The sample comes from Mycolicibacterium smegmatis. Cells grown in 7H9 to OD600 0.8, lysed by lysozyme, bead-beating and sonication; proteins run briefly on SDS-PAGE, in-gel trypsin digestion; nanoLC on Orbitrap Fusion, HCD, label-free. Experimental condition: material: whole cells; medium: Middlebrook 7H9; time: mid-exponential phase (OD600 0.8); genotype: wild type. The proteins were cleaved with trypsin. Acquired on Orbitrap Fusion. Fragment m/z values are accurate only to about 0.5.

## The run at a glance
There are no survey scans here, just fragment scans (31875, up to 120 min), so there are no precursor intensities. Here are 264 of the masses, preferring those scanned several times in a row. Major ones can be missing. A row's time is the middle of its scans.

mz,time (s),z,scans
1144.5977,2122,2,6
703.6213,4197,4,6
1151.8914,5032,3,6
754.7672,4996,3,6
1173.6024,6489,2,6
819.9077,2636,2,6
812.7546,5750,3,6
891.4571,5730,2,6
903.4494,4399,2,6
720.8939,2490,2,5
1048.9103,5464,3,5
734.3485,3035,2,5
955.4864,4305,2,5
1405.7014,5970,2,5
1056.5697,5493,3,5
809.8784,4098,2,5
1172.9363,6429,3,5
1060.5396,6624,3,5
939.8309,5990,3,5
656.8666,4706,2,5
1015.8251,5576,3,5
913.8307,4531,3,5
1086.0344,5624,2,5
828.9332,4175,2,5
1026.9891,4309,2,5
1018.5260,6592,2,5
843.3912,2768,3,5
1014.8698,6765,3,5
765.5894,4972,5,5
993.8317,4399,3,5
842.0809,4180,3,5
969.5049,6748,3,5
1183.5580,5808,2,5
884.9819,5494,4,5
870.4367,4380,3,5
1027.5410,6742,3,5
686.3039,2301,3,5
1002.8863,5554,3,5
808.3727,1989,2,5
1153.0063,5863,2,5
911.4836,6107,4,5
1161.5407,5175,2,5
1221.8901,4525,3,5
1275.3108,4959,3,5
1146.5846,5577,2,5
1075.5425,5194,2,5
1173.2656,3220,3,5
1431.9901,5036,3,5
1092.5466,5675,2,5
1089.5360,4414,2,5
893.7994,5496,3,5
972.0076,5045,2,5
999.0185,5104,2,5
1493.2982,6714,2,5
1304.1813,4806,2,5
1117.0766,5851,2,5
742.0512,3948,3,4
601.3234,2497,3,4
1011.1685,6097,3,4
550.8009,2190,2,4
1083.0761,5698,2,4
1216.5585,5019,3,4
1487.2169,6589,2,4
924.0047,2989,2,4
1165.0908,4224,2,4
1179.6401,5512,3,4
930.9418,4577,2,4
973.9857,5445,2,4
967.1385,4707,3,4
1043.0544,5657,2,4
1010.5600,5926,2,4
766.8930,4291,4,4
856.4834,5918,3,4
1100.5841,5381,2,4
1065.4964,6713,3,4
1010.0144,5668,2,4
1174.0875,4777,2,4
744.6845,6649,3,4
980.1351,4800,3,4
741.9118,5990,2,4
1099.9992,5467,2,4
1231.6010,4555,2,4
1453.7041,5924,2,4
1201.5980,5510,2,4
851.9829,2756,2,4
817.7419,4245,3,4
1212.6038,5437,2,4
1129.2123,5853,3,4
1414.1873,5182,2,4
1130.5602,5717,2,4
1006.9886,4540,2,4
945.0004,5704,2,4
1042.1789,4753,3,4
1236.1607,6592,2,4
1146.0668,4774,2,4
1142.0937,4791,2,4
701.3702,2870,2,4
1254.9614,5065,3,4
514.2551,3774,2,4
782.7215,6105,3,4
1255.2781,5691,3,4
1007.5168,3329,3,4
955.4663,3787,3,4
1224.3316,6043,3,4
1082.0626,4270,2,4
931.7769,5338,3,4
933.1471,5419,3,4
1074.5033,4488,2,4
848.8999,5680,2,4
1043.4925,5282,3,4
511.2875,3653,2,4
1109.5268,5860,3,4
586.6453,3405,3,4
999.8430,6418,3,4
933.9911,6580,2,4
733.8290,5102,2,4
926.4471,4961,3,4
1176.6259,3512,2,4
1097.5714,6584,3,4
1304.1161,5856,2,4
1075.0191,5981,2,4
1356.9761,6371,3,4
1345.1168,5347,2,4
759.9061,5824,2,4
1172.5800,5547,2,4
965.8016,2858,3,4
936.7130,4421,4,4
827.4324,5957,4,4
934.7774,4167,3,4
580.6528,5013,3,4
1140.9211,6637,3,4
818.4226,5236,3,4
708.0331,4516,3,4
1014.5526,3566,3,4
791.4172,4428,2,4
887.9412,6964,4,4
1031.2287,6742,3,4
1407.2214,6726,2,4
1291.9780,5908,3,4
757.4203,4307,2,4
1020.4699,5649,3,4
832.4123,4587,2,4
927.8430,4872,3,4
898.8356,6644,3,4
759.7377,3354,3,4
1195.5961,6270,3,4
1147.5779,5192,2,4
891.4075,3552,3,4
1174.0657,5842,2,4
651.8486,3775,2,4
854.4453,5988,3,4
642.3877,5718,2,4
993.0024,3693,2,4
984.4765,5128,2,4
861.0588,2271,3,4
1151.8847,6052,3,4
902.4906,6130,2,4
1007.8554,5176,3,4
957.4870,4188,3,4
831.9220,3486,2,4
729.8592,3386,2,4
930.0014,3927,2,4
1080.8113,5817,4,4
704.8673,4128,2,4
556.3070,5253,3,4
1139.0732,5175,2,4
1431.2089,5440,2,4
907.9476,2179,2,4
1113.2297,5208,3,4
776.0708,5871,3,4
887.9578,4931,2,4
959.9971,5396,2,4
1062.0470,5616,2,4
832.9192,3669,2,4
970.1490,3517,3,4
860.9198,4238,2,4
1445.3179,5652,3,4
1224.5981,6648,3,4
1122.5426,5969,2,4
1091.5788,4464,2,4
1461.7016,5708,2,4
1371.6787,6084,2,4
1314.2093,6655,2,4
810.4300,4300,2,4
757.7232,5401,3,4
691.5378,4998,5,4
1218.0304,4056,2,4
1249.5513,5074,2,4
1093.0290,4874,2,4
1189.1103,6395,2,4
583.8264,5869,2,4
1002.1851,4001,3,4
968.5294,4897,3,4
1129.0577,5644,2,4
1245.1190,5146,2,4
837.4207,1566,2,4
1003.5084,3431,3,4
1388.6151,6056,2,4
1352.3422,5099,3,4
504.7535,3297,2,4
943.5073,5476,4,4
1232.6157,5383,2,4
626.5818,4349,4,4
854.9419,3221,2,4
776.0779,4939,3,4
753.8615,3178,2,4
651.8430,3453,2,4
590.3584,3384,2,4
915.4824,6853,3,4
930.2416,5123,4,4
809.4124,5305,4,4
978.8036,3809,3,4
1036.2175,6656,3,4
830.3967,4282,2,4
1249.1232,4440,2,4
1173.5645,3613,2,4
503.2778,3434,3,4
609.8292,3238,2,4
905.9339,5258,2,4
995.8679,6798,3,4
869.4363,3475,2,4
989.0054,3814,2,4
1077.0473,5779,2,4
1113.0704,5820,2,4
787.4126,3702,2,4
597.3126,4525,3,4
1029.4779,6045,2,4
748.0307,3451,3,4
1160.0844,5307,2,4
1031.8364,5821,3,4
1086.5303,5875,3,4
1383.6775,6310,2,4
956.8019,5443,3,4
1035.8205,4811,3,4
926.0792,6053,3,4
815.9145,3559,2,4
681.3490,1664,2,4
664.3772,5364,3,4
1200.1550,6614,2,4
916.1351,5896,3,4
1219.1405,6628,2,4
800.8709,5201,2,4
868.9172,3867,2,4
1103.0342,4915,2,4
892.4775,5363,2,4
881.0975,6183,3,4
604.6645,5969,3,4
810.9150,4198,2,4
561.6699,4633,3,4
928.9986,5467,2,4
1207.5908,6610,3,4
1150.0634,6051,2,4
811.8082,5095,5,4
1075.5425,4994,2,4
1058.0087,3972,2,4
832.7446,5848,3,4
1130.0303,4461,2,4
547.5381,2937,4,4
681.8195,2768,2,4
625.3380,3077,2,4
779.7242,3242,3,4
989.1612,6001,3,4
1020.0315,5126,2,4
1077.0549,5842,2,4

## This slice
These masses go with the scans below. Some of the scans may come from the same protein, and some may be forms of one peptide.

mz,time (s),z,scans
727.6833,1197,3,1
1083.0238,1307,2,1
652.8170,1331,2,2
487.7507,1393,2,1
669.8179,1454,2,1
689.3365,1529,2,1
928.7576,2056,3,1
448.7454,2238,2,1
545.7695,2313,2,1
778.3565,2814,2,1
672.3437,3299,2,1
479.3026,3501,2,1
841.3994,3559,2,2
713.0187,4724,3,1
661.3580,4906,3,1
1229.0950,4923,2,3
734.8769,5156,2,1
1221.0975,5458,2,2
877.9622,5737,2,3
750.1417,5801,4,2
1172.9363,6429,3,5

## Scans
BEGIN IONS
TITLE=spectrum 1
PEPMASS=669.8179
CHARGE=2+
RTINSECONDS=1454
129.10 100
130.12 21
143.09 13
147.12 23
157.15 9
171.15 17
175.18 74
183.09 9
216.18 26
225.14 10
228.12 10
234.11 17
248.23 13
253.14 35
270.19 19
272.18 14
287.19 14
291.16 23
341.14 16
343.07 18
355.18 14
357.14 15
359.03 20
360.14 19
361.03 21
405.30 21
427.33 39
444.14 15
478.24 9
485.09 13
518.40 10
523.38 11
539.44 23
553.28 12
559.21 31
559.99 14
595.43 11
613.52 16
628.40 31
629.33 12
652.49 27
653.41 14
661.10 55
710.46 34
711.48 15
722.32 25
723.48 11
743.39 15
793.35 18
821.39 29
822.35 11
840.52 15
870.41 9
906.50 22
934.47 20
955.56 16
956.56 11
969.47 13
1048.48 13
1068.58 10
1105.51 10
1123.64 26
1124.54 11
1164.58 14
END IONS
ID: RDGDDYVINGSK (firm, 99%)
Matched peaks:
ion	m/z
y1	147.12
y2	234.11
y3	291.16
y4	405.30
y5	518.40
b2	272.18
b4	444.14
b5	559.21
b6	722.32
b7	821.39
b8	934.47
b9	1048.48
b10	1105.51
y2-H2O	216.18
b4-NH3	427.33
a1	129.10
a7	793.35
a8	906.50
y11-H2O or a11	1164.58
precursor-H2O++	661.10
b6 13C	723.48
b7 13C	822.35

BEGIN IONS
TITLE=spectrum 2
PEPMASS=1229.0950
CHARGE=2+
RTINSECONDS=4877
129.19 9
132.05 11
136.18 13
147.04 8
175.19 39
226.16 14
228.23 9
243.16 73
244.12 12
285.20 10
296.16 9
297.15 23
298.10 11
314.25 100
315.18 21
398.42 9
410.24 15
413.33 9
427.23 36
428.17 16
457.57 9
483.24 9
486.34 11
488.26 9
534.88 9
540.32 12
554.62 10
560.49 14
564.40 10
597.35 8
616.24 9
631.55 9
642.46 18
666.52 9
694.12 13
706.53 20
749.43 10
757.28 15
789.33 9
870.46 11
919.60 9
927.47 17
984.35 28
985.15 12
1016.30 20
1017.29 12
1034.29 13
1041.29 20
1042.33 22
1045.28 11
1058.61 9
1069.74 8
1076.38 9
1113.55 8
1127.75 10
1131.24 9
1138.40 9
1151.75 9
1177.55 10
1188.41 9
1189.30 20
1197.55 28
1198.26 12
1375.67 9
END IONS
ID: NQAILGNIGHFDNEIDM[Oxidation]AALER (good, 90%)
Matched peaks:
ion	m/z
y1	175.19
y4	488.26
y6	706.53
y10	1177.55
y18++	1016.30
b2	243.16
b3	314.25
b4	427.23
b5	540.32
b6	597.35
b2-NH3	226.16
b3-H2O	296.16
b3-NH3	297.15
b4-NH3	410.24

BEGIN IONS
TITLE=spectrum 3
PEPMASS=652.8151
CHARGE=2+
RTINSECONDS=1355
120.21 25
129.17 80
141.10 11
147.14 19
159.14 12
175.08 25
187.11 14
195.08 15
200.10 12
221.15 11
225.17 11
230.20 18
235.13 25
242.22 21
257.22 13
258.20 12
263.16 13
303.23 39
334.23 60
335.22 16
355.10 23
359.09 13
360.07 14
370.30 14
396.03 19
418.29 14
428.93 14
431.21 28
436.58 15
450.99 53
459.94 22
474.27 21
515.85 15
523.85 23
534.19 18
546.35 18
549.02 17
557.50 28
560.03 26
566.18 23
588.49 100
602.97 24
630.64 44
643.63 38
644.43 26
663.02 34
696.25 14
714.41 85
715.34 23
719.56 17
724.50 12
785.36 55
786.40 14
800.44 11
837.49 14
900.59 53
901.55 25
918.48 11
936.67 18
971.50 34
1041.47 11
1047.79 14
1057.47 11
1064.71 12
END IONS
ID: ADFADAPAQDRK (firm, 99%)
Matched peaks:
ion	m/z
y1	147.14
y2	303.23
y3	418.29
y4	546.35
y6	714.41
y7	785.36
y8	900.59
y8++	450.99
y9	971.50
y10++	560.03
b2	187.11
b3	334.23
y1-H2O	129.17
a2	159.14
precursor-H2O++	643.63
F immonium	120.21
y6 13C	715.34
y7 13C	786.40
y8 13C	901.55

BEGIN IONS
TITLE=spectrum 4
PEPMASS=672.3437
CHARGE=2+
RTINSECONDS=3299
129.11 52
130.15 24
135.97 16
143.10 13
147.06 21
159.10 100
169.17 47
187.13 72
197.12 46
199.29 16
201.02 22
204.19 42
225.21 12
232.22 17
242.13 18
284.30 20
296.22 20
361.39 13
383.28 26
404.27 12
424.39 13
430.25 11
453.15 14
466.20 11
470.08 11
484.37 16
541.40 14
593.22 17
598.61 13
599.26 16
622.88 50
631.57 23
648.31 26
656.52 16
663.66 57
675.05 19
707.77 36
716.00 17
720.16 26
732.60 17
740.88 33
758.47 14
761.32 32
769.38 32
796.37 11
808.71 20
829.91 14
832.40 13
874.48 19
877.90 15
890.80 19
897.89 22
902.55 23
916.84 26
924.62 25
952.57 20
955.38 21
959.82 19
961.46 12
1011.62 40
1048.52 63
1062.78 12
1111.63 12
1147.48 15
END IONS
ID: VPVSSLLGDDEGR (firm, 99%)
Matched peaks:
ion	m/z
y2	232.22
y6	648.31
y7	761.32
y8	874.48
y9	961.46
y10	1048.52
y11	1147.48
y12++	622.88
b2	197.12
b3	296.22
b4	383.28
a2	169.17
precursor-H2O++	663.66

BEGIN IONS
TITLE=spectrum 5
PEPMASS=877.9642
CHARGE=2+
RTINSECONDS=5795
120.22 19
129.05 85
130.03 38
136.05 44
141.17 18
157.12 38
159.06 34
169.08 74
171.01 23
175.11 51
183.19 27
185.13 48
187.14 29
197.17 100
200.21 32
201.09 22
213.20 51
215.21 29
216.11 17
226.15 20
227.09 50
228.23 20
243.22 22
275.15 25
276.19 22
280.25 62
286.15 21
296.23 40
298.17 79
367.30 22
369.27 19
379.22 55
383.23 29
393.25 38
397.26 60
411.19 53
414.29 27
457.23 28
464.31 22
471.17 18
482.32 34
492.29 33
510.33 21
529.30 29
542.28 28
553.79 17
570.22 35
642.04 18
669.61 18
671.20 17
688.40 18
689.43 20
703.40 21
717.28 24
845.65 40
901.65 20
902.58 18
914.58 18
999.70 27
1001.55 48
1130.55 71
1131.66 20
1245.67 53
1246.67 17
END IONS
ID: VPVTLPEDDLFKGVEP (good, 90%)
Matched peaks:
ion	m/z
y5	529.30
y11	1245.67
b2	197.17
b3	296.23
b4	397.26
b5	510.33
y4-H2O	383.23
b4-H2O	379.22
b5-H2O	492.29
a2	169.08
a4	369.27
F immonium	120.22
y11 13C	1246.67

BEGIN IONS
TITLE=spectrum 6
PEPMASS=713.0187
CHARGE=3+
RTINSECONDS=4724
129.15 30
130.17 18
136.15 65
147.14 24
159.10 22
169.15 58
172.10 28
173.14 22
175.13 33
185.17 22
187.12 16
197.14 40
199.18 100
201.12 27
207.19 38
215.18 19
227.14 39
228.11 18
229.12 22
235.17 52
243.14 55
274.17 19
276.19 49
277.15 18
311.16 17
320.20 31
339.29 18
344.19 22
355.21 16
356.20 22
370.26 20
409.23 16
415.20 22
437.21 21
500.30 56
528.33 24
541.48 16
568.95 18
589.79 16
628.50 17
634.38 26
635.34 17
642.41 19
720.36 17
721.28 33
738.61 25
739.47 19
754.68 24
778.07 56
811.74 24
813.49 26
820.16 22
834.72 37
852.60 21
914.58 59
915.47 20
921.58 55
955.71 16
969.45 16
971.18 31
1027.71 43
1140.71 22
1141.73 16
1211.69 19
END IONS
ID: VPVSSLLGDDEGRGFAQMMK (good, 90%)
Matched peaks:
ion	m/z
y1	147.14
y3	409.23
y13++	721.28
y14++	778.07
y15++	834.72
y17++	921.58
y18++	971.18
b2	197.14
y1-H2O	129.15
y10-H2O++	568.95
a2	169.15
a4	355.21

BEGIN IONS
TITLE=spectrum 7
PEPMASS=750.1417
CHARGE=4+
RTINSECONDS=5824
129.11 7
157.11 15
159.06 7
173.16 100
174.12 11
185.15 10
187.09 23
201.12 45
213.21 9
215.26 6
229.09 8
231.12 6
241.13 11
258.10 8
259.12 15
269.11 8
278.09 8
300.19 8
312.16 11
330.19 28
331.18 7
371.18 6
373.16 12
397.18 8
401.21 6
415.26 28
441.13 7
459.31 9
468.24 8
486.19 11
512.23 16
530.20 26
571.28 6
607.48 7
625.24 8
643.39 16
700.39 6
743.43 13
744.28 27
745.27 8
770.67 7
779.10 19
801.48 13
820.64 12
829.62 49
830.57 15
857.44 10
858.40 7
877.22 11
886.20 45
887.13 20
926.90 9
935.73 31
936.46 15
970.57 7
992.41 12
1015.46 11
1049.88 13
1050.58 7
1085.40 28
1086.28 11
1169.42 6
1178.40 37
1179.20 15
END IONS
ID: TVEEAIGEADIVITATGNKDIITLDHMK (firm, 99%)
Matched peaks:
ion	m/z
y2	278.09
y3	415.26
y6	744.28
y7	857.44
y8	970.57
y10++	607.48
y13++	743.43
y14++	779.10
y15++	829.62
y16++	886.20
y17++	935.73
y18++	992.41
y19++	1049.88
b2	201.12
b3	330.19
b4	459.31
b7	700.39
b10	1015.46
y1-H2O	129.11
y3-H2O	397.18
y15-H2O++	820.64
b3-H2O	312.16
b4-H2O	441.13
a2	173.16
a8	801.48
b5-H2O or y4-H2O	512.23
y4 or b5	530.20
b6-H2O or y5-H2O	625.24
y5 or b6	643.39
y20++ or y9	1085.40
y22++ or b23++	1178.40
y6 13C	745.27
y7 13C	858.40

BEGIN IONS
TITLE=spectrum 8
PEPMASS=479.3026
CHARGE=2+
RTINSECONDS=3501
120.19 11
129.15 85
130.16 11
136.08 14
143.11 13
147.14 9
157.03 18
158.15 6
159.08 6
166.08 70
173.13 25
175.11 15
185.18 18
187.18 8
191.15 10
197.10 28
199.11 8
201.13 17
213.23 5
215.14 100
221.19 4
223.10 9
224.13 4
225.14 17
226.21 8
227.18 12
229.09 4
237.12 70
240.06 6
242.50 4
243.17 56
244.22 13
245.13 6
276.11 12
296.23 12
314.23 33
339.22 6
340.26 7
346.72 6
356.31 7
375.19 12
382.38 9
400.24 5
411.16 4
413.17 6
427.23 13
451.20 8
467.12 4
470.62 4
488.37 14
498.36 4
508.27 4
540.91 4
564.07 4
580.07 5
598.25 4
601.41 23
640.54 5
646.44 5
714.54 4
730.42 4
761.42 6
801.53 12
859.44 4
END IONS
ID: GVSILLVEK (firm, 99%)
Matched peaks:
ion	m/z
y1	147.14
y2	276.11
y3	375.19
y4	488.37
y5	601.41
y6	714.54
y7	801.53
b2	157.03
b4-H2O	339.22
a2	129.15

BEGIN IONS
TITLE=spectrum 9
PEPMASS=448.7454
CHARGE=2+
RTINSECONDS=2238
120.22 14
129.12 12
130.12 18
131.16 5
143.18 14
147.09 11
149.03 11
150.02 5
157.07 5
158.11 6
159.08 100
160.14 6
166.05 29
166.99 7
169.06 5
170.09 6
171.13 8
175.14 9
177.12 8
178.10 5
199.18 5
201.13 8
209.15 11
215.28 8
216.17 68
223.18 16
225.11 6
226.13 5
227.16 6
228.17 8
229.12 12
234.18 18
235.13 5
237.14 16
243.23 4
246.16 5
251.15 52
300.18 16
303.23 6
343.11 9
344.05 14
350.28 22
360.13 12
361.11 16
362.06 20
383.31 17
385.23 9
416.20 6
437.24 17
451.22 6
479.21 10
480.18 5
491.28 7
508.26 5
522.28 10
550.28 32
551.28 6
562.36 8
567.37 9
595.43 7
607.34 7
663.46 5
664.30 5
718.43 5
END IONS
ID: IHVEALGGT (firm, 99%)
Matched peaks:
ion	m/z
y1	120.22
y2	177.12
y3	234.18
b2	251.15
b3	350.28
b4	479.21
b5	550.28
b6	663.46
y2-H2O	159.08
y3-H2O	216.17
a2	223.18
a5	522.28
b5 13C	551.28

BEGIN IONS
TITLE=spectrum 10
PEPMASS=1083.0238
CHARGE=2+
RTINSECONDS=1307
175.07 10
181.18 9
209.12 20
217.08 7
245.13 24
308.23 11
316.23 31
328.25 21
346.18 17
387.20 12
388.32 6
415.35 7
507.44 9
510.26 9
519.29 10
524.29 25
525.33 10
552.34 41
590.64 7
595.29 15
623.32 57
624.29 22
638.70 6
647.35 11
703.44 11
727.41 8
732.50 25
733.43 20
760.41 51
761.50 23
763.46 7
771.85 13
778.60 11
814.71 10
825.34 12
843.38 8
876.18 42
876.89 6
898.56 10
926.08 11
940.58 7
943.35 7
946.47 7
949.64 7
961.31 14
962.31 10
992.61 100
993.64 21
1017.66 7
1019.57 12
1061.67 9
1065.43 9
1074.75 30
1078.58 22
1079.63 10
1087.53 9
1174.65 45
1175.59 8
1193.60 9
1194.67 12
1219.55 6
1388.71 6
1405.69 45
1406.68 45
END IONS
ID: LMAVHAHPDDESSKGAATTAR (firm, 99%)
Matched peaks:
ion	m/z
y1	175.07
y5	519.29
y7	647.35
y10	949.64
y11	1078.58
y12	1193.60
y14	1405.69
y14++	703.44
y15++	771.85
y17++	876.18
b2	245.13
b3	316.23
b4	415.35
b5	552.34
b6	623.32
b7	760.41
b10	1087.53
y14-NH3	1388.71
y20-H2O++	1017.66
a2	217.08
a4	387.20
a5	524.29
a6	595.29
a7	732.50
b6 13C	624.29
b7 13C	761.50
y11 13C	1079.63
y14 13C	1406.68

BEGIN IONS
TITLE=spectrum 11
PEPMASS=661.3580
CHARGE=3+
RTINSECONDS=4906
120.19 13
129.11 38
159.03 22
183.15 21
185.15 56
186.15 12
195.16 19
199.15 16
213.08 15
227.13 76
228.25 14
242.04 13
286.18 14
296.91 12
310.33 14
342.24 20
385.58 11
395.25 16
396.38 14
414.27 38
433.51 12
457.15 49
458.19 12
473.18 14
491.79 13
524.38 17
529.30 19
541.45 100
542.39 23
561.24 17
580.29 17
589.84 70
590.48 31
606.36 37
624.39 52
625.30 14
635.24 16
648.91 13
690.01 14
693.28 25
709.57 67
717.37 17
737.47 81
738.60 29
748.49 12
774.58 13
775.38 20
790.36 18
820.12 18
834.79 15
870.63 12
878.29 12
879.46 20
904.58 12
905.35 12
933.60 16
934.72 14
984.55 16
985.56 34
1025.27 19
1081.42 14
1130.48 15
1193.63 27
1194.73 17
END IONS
Against scan 5, the neutral mass is about 227.14 Da heavier. Shared peaks include that scan's y5. Moved by the same mass: that scan's b4 to 624.39 (b6 here), b5 to 737.47 (b7 here).
ID: ARVPVTLPEDDLFKGVEP (firm, 99%)
Matched peaks:
ion	m/z
y5	529.30
y7++	395.25
y8	904.58
y16++	878.29
b6	624.39
b7	737.47
b11	1193.63
b15++	820.12
b16+++	580.29
y2-H2O	227.13
b6-H2O	606.36
F immonium	120.19
b6 13C	625.30
b7 13C	738.60
b11 13C	1194.73

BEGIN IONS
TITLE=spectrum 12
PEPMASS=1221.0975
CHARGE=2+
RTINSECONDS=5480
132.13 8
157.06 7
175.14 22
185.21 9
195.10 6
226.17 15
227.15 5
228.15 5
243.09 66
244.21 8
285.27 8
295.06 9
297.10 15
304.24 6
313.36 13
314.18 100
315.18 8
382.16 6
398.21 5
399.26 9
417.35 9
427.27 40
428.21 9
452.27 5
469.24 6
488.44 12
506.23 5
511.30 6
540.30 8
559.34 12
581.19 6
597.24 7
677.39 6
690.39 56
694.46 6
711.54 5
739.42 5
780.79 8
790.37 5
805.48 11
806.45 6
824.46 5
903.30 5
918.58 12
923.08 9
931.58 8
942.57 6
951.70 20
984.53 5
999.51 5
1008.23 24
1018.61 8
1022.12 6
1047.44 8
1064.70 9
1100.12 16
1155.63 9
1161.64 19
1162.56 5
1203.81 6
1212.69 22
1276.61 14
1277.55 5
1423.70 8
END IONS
Against scan 2, the neutral mass is about 15.99 Da lighter. Shared peaks include that scan's b2, b3, b4, b5, b6, y1 and y4. Shifted by that mass, divided by the ion's charge: that scan's y6 to 690.39, y10 to 1161.64, y18++ to 1008.23.
ID: NQAILGNIGHFDNEIDMAALER (firm, 99%)
Matched peaks:
ion	m/z
y1	175.14
y2	304.24
y3	417.35
y4	488.44
y5	559.34
y6	690.39
y7	805.48
y8	918.58
y9	1047.44
y10	1161.64
y11	1276.61
y12	1423.70
y13++	780.79
y16++	923.08
y17++	951.70
y18++	1008.23
y19++	1064.70
y20++	1100.12
b2	243.09
b3	314.18
b4	427.27
b5	540.30
b6	597.24
b7	711.54
b8	824.46
b10	1018.61
y1-H2O	157.06
b2-NH3	226.17
b3-NH3	297.10
b7-NH3	694.46
a4 or y3-H2O	399.26
b4 13C	428.21
y10 13C	1162.56
y11 13C	1277.55

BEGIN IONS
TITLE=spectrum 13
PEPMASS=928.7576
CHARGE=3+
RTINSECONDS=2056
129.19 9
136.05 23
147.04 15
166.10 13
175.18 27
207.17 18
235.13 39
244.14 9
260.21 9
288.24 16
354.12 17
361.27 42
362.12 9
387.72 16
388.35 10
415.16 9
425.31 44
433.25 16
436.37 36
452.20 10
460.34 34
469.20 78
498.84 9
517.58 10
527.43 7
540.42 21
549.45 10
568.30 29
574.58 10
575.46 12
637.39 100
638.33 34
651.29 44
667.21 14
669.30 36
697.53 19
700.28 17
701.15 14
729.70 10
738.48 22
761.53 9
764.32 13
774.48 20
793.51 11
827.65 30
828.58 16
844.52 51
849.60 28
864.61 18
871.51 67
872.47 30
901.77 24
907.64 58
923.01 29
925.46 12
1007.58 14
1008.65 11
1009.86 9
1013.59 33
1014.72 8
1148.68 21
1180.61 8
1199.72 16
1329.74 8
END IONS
ID: EFRPHVM[Oxidation]TTYDENGGYPHPDHIR (firm, 99%)
Matched peaks:
ion	m/z
y1	175.18
y2	288.24
y3	425.31
y4	540.42
y5	637.39
y6	774.48
y6++	387.72
y7	871.51
y7++	436.37
y10	1148.68
b3	433.25
b11++	697.53
b20++	1180.61
a6	738.48
precursor-H2O+++	923.01
Y immonium	136.05
y5 13C	638.33
y7 13C	872.47

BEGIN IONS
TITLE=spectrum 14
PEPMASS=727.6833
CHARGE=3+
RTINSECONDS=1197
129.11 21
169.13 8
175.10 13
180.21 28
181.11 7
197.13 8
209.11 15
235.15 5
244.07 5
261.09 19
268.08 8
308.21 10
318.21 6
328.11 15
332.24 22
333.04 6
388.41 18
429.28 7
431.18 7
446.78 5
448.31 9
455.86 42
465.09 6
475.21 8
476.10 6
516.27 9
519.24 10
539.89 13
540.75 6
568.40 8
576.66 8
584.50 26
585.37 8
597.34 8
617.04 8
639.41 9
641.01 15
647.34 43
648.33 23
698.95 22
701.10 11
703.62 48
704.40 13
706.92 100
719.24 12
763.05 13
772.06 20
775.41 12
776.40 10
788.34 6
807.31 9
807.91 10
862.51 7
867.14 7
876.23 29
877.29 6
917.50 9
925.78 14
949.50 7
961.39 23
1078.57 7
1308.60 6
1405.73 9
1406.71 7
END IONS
Against scan 10, the neutral mass is about 16.00 Da heavier. The peaks in common include that scan's y1, y5, y7, y10, y11, y14, y15++ and y17++. Shifted by that mass: scan 10's b2 to 261.09, b3 to 332.24, b5 to 568.40, b6 to 639.41.
ID: LM[Oxidation]AVHAHPDDESSKGAATTAR (firm, 99%)
Matched peaks:
ion	m/z
y1	175.10
y4	448.31
y5	519.24
y7	647.34
y8	775.41
y8++	388.41
y9	862.51
y10	949.50
y10++	475.21
y11	1078.57
y11++	539.89
y12++	597.34
y13	1308.60
y14	1405.73
y15++	772.06
y16++	807.31
y17++	876.23
y17+++	584.50
y18++	925.78
y19++	961.39
y19+++	641.01
b2	261.09
b3	332.24
b5	568.40
b6	639.41
b11++	617.04
y15-H2O++	763.05
y14++ or b13++	703.62
y7 13C	648.33

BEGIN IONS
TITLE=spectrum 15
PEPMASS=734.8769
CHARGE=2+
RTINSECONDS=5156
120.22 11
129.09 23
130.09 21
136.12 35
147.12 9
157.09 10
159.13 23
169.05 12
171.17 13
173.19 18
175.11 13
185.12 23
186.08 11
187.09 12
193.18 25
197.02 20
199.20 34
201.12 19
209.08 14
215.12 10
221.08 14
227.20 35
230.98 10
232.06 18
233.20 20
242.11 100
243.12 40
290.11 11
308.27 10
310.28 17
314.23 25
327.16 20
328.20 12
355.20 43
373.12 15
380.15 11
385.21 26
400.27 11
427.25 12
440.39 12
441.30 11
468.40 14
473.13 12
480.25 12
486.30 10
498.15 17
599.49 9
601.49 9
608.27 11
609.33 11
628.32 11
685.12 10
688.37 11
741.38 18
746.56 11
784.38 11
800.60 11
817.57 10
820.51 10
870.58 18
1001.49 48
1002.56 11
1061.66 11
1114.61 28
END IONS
ID: GALLLMEDQLAAHS (firm, 99%)
Matched peaks:
ion	m/z
y3	314.23
y4	385.21
y5	498.15
y7	741.38
y8	870.58
y9	1001.49
y10	1114.61
b2	129.09
b3	242.11
b4	355.20
b5	468.40
b6	599.49
y5-H2O	480.25
y6-H2O	608.27
y6-NH3	609.33
a5	440.39
y9 13C	1002.56

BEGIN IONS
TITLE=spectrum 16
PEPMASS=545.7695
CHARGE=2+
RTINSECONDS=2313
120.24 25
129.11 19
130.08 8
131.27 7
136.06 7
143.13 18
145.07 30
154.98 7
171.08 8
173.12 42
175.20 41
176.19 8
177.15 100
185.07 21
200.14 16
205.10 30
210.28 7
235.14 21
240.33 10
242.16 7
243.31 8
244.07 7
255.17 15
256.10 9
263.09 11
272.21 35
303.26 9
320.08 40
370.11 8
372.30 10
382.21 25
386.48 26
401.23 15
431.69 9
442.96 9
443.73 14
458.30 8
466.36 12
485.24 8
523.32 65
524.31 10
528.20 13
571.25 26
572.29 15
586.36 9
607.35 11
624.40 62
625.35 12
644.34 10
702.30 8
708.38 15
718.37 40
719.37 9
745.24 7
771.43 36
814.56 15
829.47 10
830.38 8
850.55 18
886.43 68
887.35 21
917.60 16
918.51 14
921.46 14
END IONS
ID: GFDFTGYKR (firm, 99%)
Matched peaks:
ion	m/z
y1	175.20
y2	303.26
y3	466.36
y4	523.32
y5	624.40
y6	771.43
y7	886.43
y7++	443.73
b2	205.10
b3	320.08
a2	177.15
y5-NH3 or b6-H2O	607.35
Y immonium	136.06
y4 13C	524.31
y7 13C	887.35

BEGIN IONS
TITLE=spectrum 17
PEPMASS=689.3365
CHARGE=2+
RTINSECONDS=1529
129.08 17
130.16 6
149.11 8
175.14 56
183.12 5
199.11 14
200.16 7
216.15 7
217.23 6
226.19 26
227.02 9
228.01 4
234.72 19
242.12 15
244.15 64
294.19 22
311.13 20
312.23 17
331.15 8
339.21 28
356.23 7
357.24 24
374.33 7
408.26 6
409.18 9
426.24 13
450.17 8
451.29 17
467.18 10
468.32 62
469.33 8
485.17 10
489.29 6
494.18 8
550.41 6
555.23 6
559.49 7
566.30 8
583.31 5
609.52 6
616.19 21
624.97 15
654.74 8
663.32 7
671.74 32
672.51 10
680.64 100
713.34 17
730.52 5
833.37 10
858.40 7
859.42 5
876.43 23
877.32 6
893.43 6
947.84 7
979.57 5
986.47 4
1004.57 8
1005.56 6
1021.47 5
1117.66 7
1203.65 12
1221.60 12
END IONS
ID: ENIQYFDHRR (firm, 99%)
Matched peaks:
ion	m/z
y1	175.14
y2	331.15
y3	468.32
y4	583.31
y5	730.52
y7	1021.47
y9++	624.97
b2	244.15
b3	357.24
b4	485.17
b9	1203.65
y3-NH3	451.29
y4-NH3	566.30
y5-NH3	713.34
y6-NH3	876.43
y7-NH3	1004.57
y8-NH3	1117.66
b2-H2O	226.19
b3-H2O	339.21
b4-H2O	467.18
a2	216.15
precursor-H2O++	680.64
y3 13C	469.33
y6-NH3 13C	877.32
y7-NH3 13C	1005.56

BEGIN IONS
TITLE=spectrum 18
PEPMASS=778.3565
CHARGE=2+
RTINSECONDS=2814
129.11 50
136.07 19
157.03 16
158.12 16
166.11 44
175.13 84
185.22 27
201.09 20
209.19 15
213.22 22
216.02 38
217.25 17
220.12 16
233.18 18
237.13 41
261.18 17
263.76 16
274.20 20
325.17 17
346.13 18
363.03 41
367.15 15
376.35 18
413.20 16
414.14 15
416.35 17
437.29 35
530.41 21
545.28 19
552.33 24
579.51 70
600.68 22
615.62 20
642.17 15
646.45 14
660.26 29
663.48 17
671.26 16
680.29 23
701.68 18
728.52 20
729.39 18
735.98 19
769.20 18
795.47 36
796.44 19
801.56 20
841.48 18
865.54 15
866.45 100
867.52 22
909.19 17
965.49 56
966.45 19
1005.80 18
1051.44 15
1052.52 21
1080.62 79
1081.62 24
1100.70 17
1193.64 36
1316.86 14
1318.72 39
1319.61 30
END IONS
ID: TNM[Oxidation]LDVANEDYVR (firm, 99%)
Matched peaks:
ion	m/z
y1	175.13
y2	274.20
y3	437.29
y4	552.33
y6	795.47
y7	866.45
y8	965.49
y9	1080.62
y10	1193.64
b2	216.02
b3	363.03
b3-NH3	346.13
Y immonium	136.07
y6 13C	796.44
y7 13C	867.52
y8 13C	966.45
y9 13C	1081.62

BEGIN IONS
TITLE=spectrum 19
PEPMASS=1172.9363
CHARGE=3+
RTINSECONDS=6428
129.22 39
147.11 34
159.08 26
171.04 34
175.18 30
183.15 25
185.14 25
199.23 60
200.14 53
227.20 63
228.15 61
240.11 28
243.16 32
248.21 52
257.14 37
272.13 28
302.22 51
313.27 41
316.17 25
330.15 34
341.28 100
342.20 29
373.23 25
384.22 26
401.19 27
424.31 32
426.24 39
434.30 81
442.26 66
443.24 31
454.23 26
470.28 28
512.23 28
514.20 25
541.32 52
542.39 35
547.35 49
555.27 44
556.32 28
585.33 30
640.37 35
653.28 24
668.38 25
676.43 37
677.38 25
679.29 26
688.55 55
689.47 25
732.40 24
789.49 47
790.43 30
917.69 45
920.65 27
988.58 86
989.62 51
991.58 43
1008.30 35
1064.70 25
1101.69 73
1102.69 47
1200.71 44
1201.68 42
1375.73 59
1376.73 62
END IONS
ID: LLNLGNATGHPSFVMSNSFSNQVIAQIELWTK (good, 90%)
Matched peaks:
ion	m/z
y1	147.11
y2	248.21
y3	434.30
y4	547.35
y5	676.43
y6	789.49
y7	917.69
y8	988.58
y9	1101.69
y10	1200.71
b2	227.20
b3	341.28
b4	454.23
b10	991.58
y1-H2O	129.22
a2	199.23
a3	313.27
a7	668.38
W immonium	159.08
y6 13C	790.43
y8 13C	989.62
y9 13C	1102.69
y10 13C	1201.68

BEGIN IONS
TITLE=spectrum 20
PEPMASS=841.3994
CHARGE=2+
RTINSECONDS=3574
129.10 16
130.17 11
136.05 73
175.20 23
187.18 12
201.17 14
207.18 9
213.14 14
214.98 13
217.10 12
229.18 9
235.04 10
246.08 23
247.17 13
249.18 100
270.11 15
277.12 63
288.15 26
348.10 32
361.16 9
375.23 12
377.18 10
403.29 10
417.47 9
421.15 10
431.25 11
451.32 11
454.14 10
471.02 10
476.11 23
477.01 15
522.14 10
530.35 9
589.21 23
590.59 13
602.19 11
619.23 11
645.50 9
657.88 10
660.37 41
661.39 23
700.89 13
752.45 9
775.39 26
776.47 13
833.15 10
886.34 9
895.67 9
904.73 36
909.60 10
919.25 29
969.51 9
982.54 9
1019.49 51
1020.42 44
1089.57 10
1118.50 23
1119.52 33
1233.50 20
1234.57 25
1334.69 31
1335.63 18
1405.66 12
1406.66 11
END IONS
ID: IYATDVDEDALTEAR (firm, 99%)
Matched peaks:
ion	m/z
y1	175.20
y2	246.08
y3	375.23
y4	476.11
y5	589.21
y6	660.37
y7	775.39
y8	904.73
y9	1019.49
y10	1118.50
y11	1233.50
y12	1334.69
y13	1405.66
b2	277.12
b3	348.10
y2-NH3	229.18
y8-H2O	886.34
b4-H2O	431.25
a2	249.18
a4	421.15
Y immonium	136.05
y6 13C	661.39
y7 13C	776.47
y12 13C	1335.63
y13 13C	1406.66

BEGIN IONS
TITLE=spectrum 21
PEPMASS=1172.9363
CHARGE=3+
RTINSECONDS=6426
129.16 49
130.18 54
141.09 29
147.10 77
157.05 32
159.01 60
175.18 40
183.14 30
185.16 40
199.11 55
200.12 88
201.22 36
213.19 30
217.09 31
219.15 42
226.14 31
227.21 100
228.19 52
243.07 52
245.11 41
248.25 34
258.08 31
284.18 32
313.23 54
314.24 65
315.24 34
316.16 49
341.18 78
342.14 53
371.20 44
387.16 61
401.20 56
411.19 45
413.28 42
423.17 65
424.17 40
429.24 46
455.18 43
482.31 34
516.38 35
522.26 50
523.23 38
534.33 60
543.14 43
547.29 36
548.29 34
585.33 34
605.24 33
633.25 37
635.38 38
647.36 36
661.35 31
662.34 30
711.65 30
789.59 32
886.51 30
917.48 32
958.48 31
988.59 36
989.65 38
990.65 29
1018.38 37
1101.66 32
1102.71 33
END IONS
The same precursor as scan 19 and at about the same time. The peaks in common include scan 19's b3, y1, y2, y4, y6, y7, y8 and y9.
ID: LLNLGNATGHPSFVMSNSFSNQVIAQIELWTK (good, 90%)
Matched peaks:
ion	m/z
y1	147.10
y2	248.25
y4	547.29
y6	789.59
y7	917.48
y8	988.59
y9	1101.66
b2	227.21
b3	341.18
a2	199.11
a3	313.23
W immonium	159.01

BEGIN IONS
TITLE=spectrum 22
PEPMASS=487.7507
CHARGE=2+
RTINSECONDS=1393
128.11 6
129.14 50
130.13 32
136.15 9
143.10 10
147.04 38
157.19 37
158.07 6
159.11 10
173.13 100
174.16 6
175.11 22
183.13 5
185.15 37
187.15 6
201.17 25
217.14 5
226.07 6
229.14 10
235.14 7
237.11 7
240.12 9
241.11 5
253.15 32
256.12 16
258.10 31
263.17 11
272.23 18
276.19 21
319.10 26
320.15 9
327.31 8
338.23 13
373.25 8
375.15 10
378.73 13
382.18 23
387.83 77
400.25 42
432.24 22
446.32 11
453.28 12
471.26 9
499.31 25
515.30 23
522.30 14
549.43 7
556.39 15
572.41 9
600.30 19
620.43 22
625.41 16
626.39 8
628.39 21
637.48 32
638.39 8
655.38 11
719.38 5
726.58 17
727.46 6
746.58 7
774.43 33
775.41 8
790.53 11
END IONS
ID: TVHDFVEK (firm, 99%)
Matched peaks:
ion	m/z
y1	147.04
y2	276.19
y3	375.15
y4	522.30
y5	637.48
y6	774.43
y6++	387.83
b2	201.17
b3	338.23
b4	453.28
b5	600.30
y1-H2O	129.14
b2-H2O	183.13
a2	173.13
y5 13C	638.39
y6 13C	775.41

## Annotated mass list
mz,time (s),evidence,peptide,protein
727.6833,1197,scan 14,LM[Oxidation]AVHAHPDDESSKGAATTAR,mca
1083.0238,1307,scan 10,LMAVHAHPDDESSKGAATTAR,mca
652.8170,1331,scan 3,ADFADAPAQDRK,"3'(2'),5-bisphosphonucleoside 3'(2')-phosphohydrolase (A0R240)"
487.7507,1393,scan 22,TVHDFVEK,fadE3
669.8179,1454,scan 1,RDGDDYVINGSK,fadE3
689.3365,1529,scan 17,ENIQYFDHRR,Acyl-CoA dehydrogenase (I7G5M9)
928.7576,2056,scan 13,EFRPHVM[Oxidation]TTYDENGGYPHPDHIR,mca
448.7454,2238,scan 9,IHVEALGGT,ahcY
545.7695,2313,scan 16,GFDFTGYKR,protein-glutamate O-methyltransferase (I7GED7)
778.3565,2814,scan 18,TNM[Oxidation]LDVANEDYVR,Binding-protein-dependent transport systems inner membrane component (I7G245)
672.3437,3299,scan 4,VPVSSLLGDDEGR,fadE3
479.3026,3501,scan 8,GVSILLVEK,fadE3
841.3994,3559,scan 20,IYATDVDEDALTEAR,protein-glutamate O-methyltransferase (I7GED7)
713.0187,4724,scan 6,VPVSSLLGDDEGRGFAQMMK,fadE3
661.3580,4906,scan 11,ARVPVTLPEDDLFKGVEP,mca
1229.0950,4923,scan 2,NQAILGNIGHFDNEIDM[Oxidation]AALER,ahcY
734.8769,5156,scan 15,GALLLMEDQLAAHS,protein-glutamate O-methyltransferase (I7GED7)
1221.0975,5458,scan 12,NQAILGNIGHFDNEIDMAALER,ahcY
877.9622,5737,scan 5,VPVTLPEDDLFKGVEP,mca
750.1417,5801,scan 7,TVEEAIGEADIVITATGNKDIITLDHMK,ahcY
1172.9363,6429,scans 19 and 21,LLNLGNATGHPSFVMSNSFSNQVIAQIELWTK,ahcY

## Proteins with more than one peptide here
- Scans 1, 4, 6, 8 and 22: 5 peptides of Acyl-CoA dehydrogenase FadE3 (fadE3, I7FI16). These scans cover residues 13-20, 140-151, 179-187 and 217-236 of its 384 residues.
- Scans 2, 7, 9, 12, 19 and 21: 4 peptides of Adenosylhomocysteinase (ahcY, A4ZHR8). These scans cover residues 314-341, 345-366, 397-428 and 450-458 of its 485 residues.
- Scans 5, 10, 11, 13 and 14: 4 peptides of Mycothiol S-conjugate amidase (mca, A0R2W9). These scans cover residues 6-26, 122-144 and 271-288 of its 288 residues.
- Scans 15, 16 and 20: 3 peptides of protein-glutamate O-methyltransferase (MSMEI_5400, I7GED7). These scans cover residues 57-65, 175-189 and 640-653 of its 653 residues.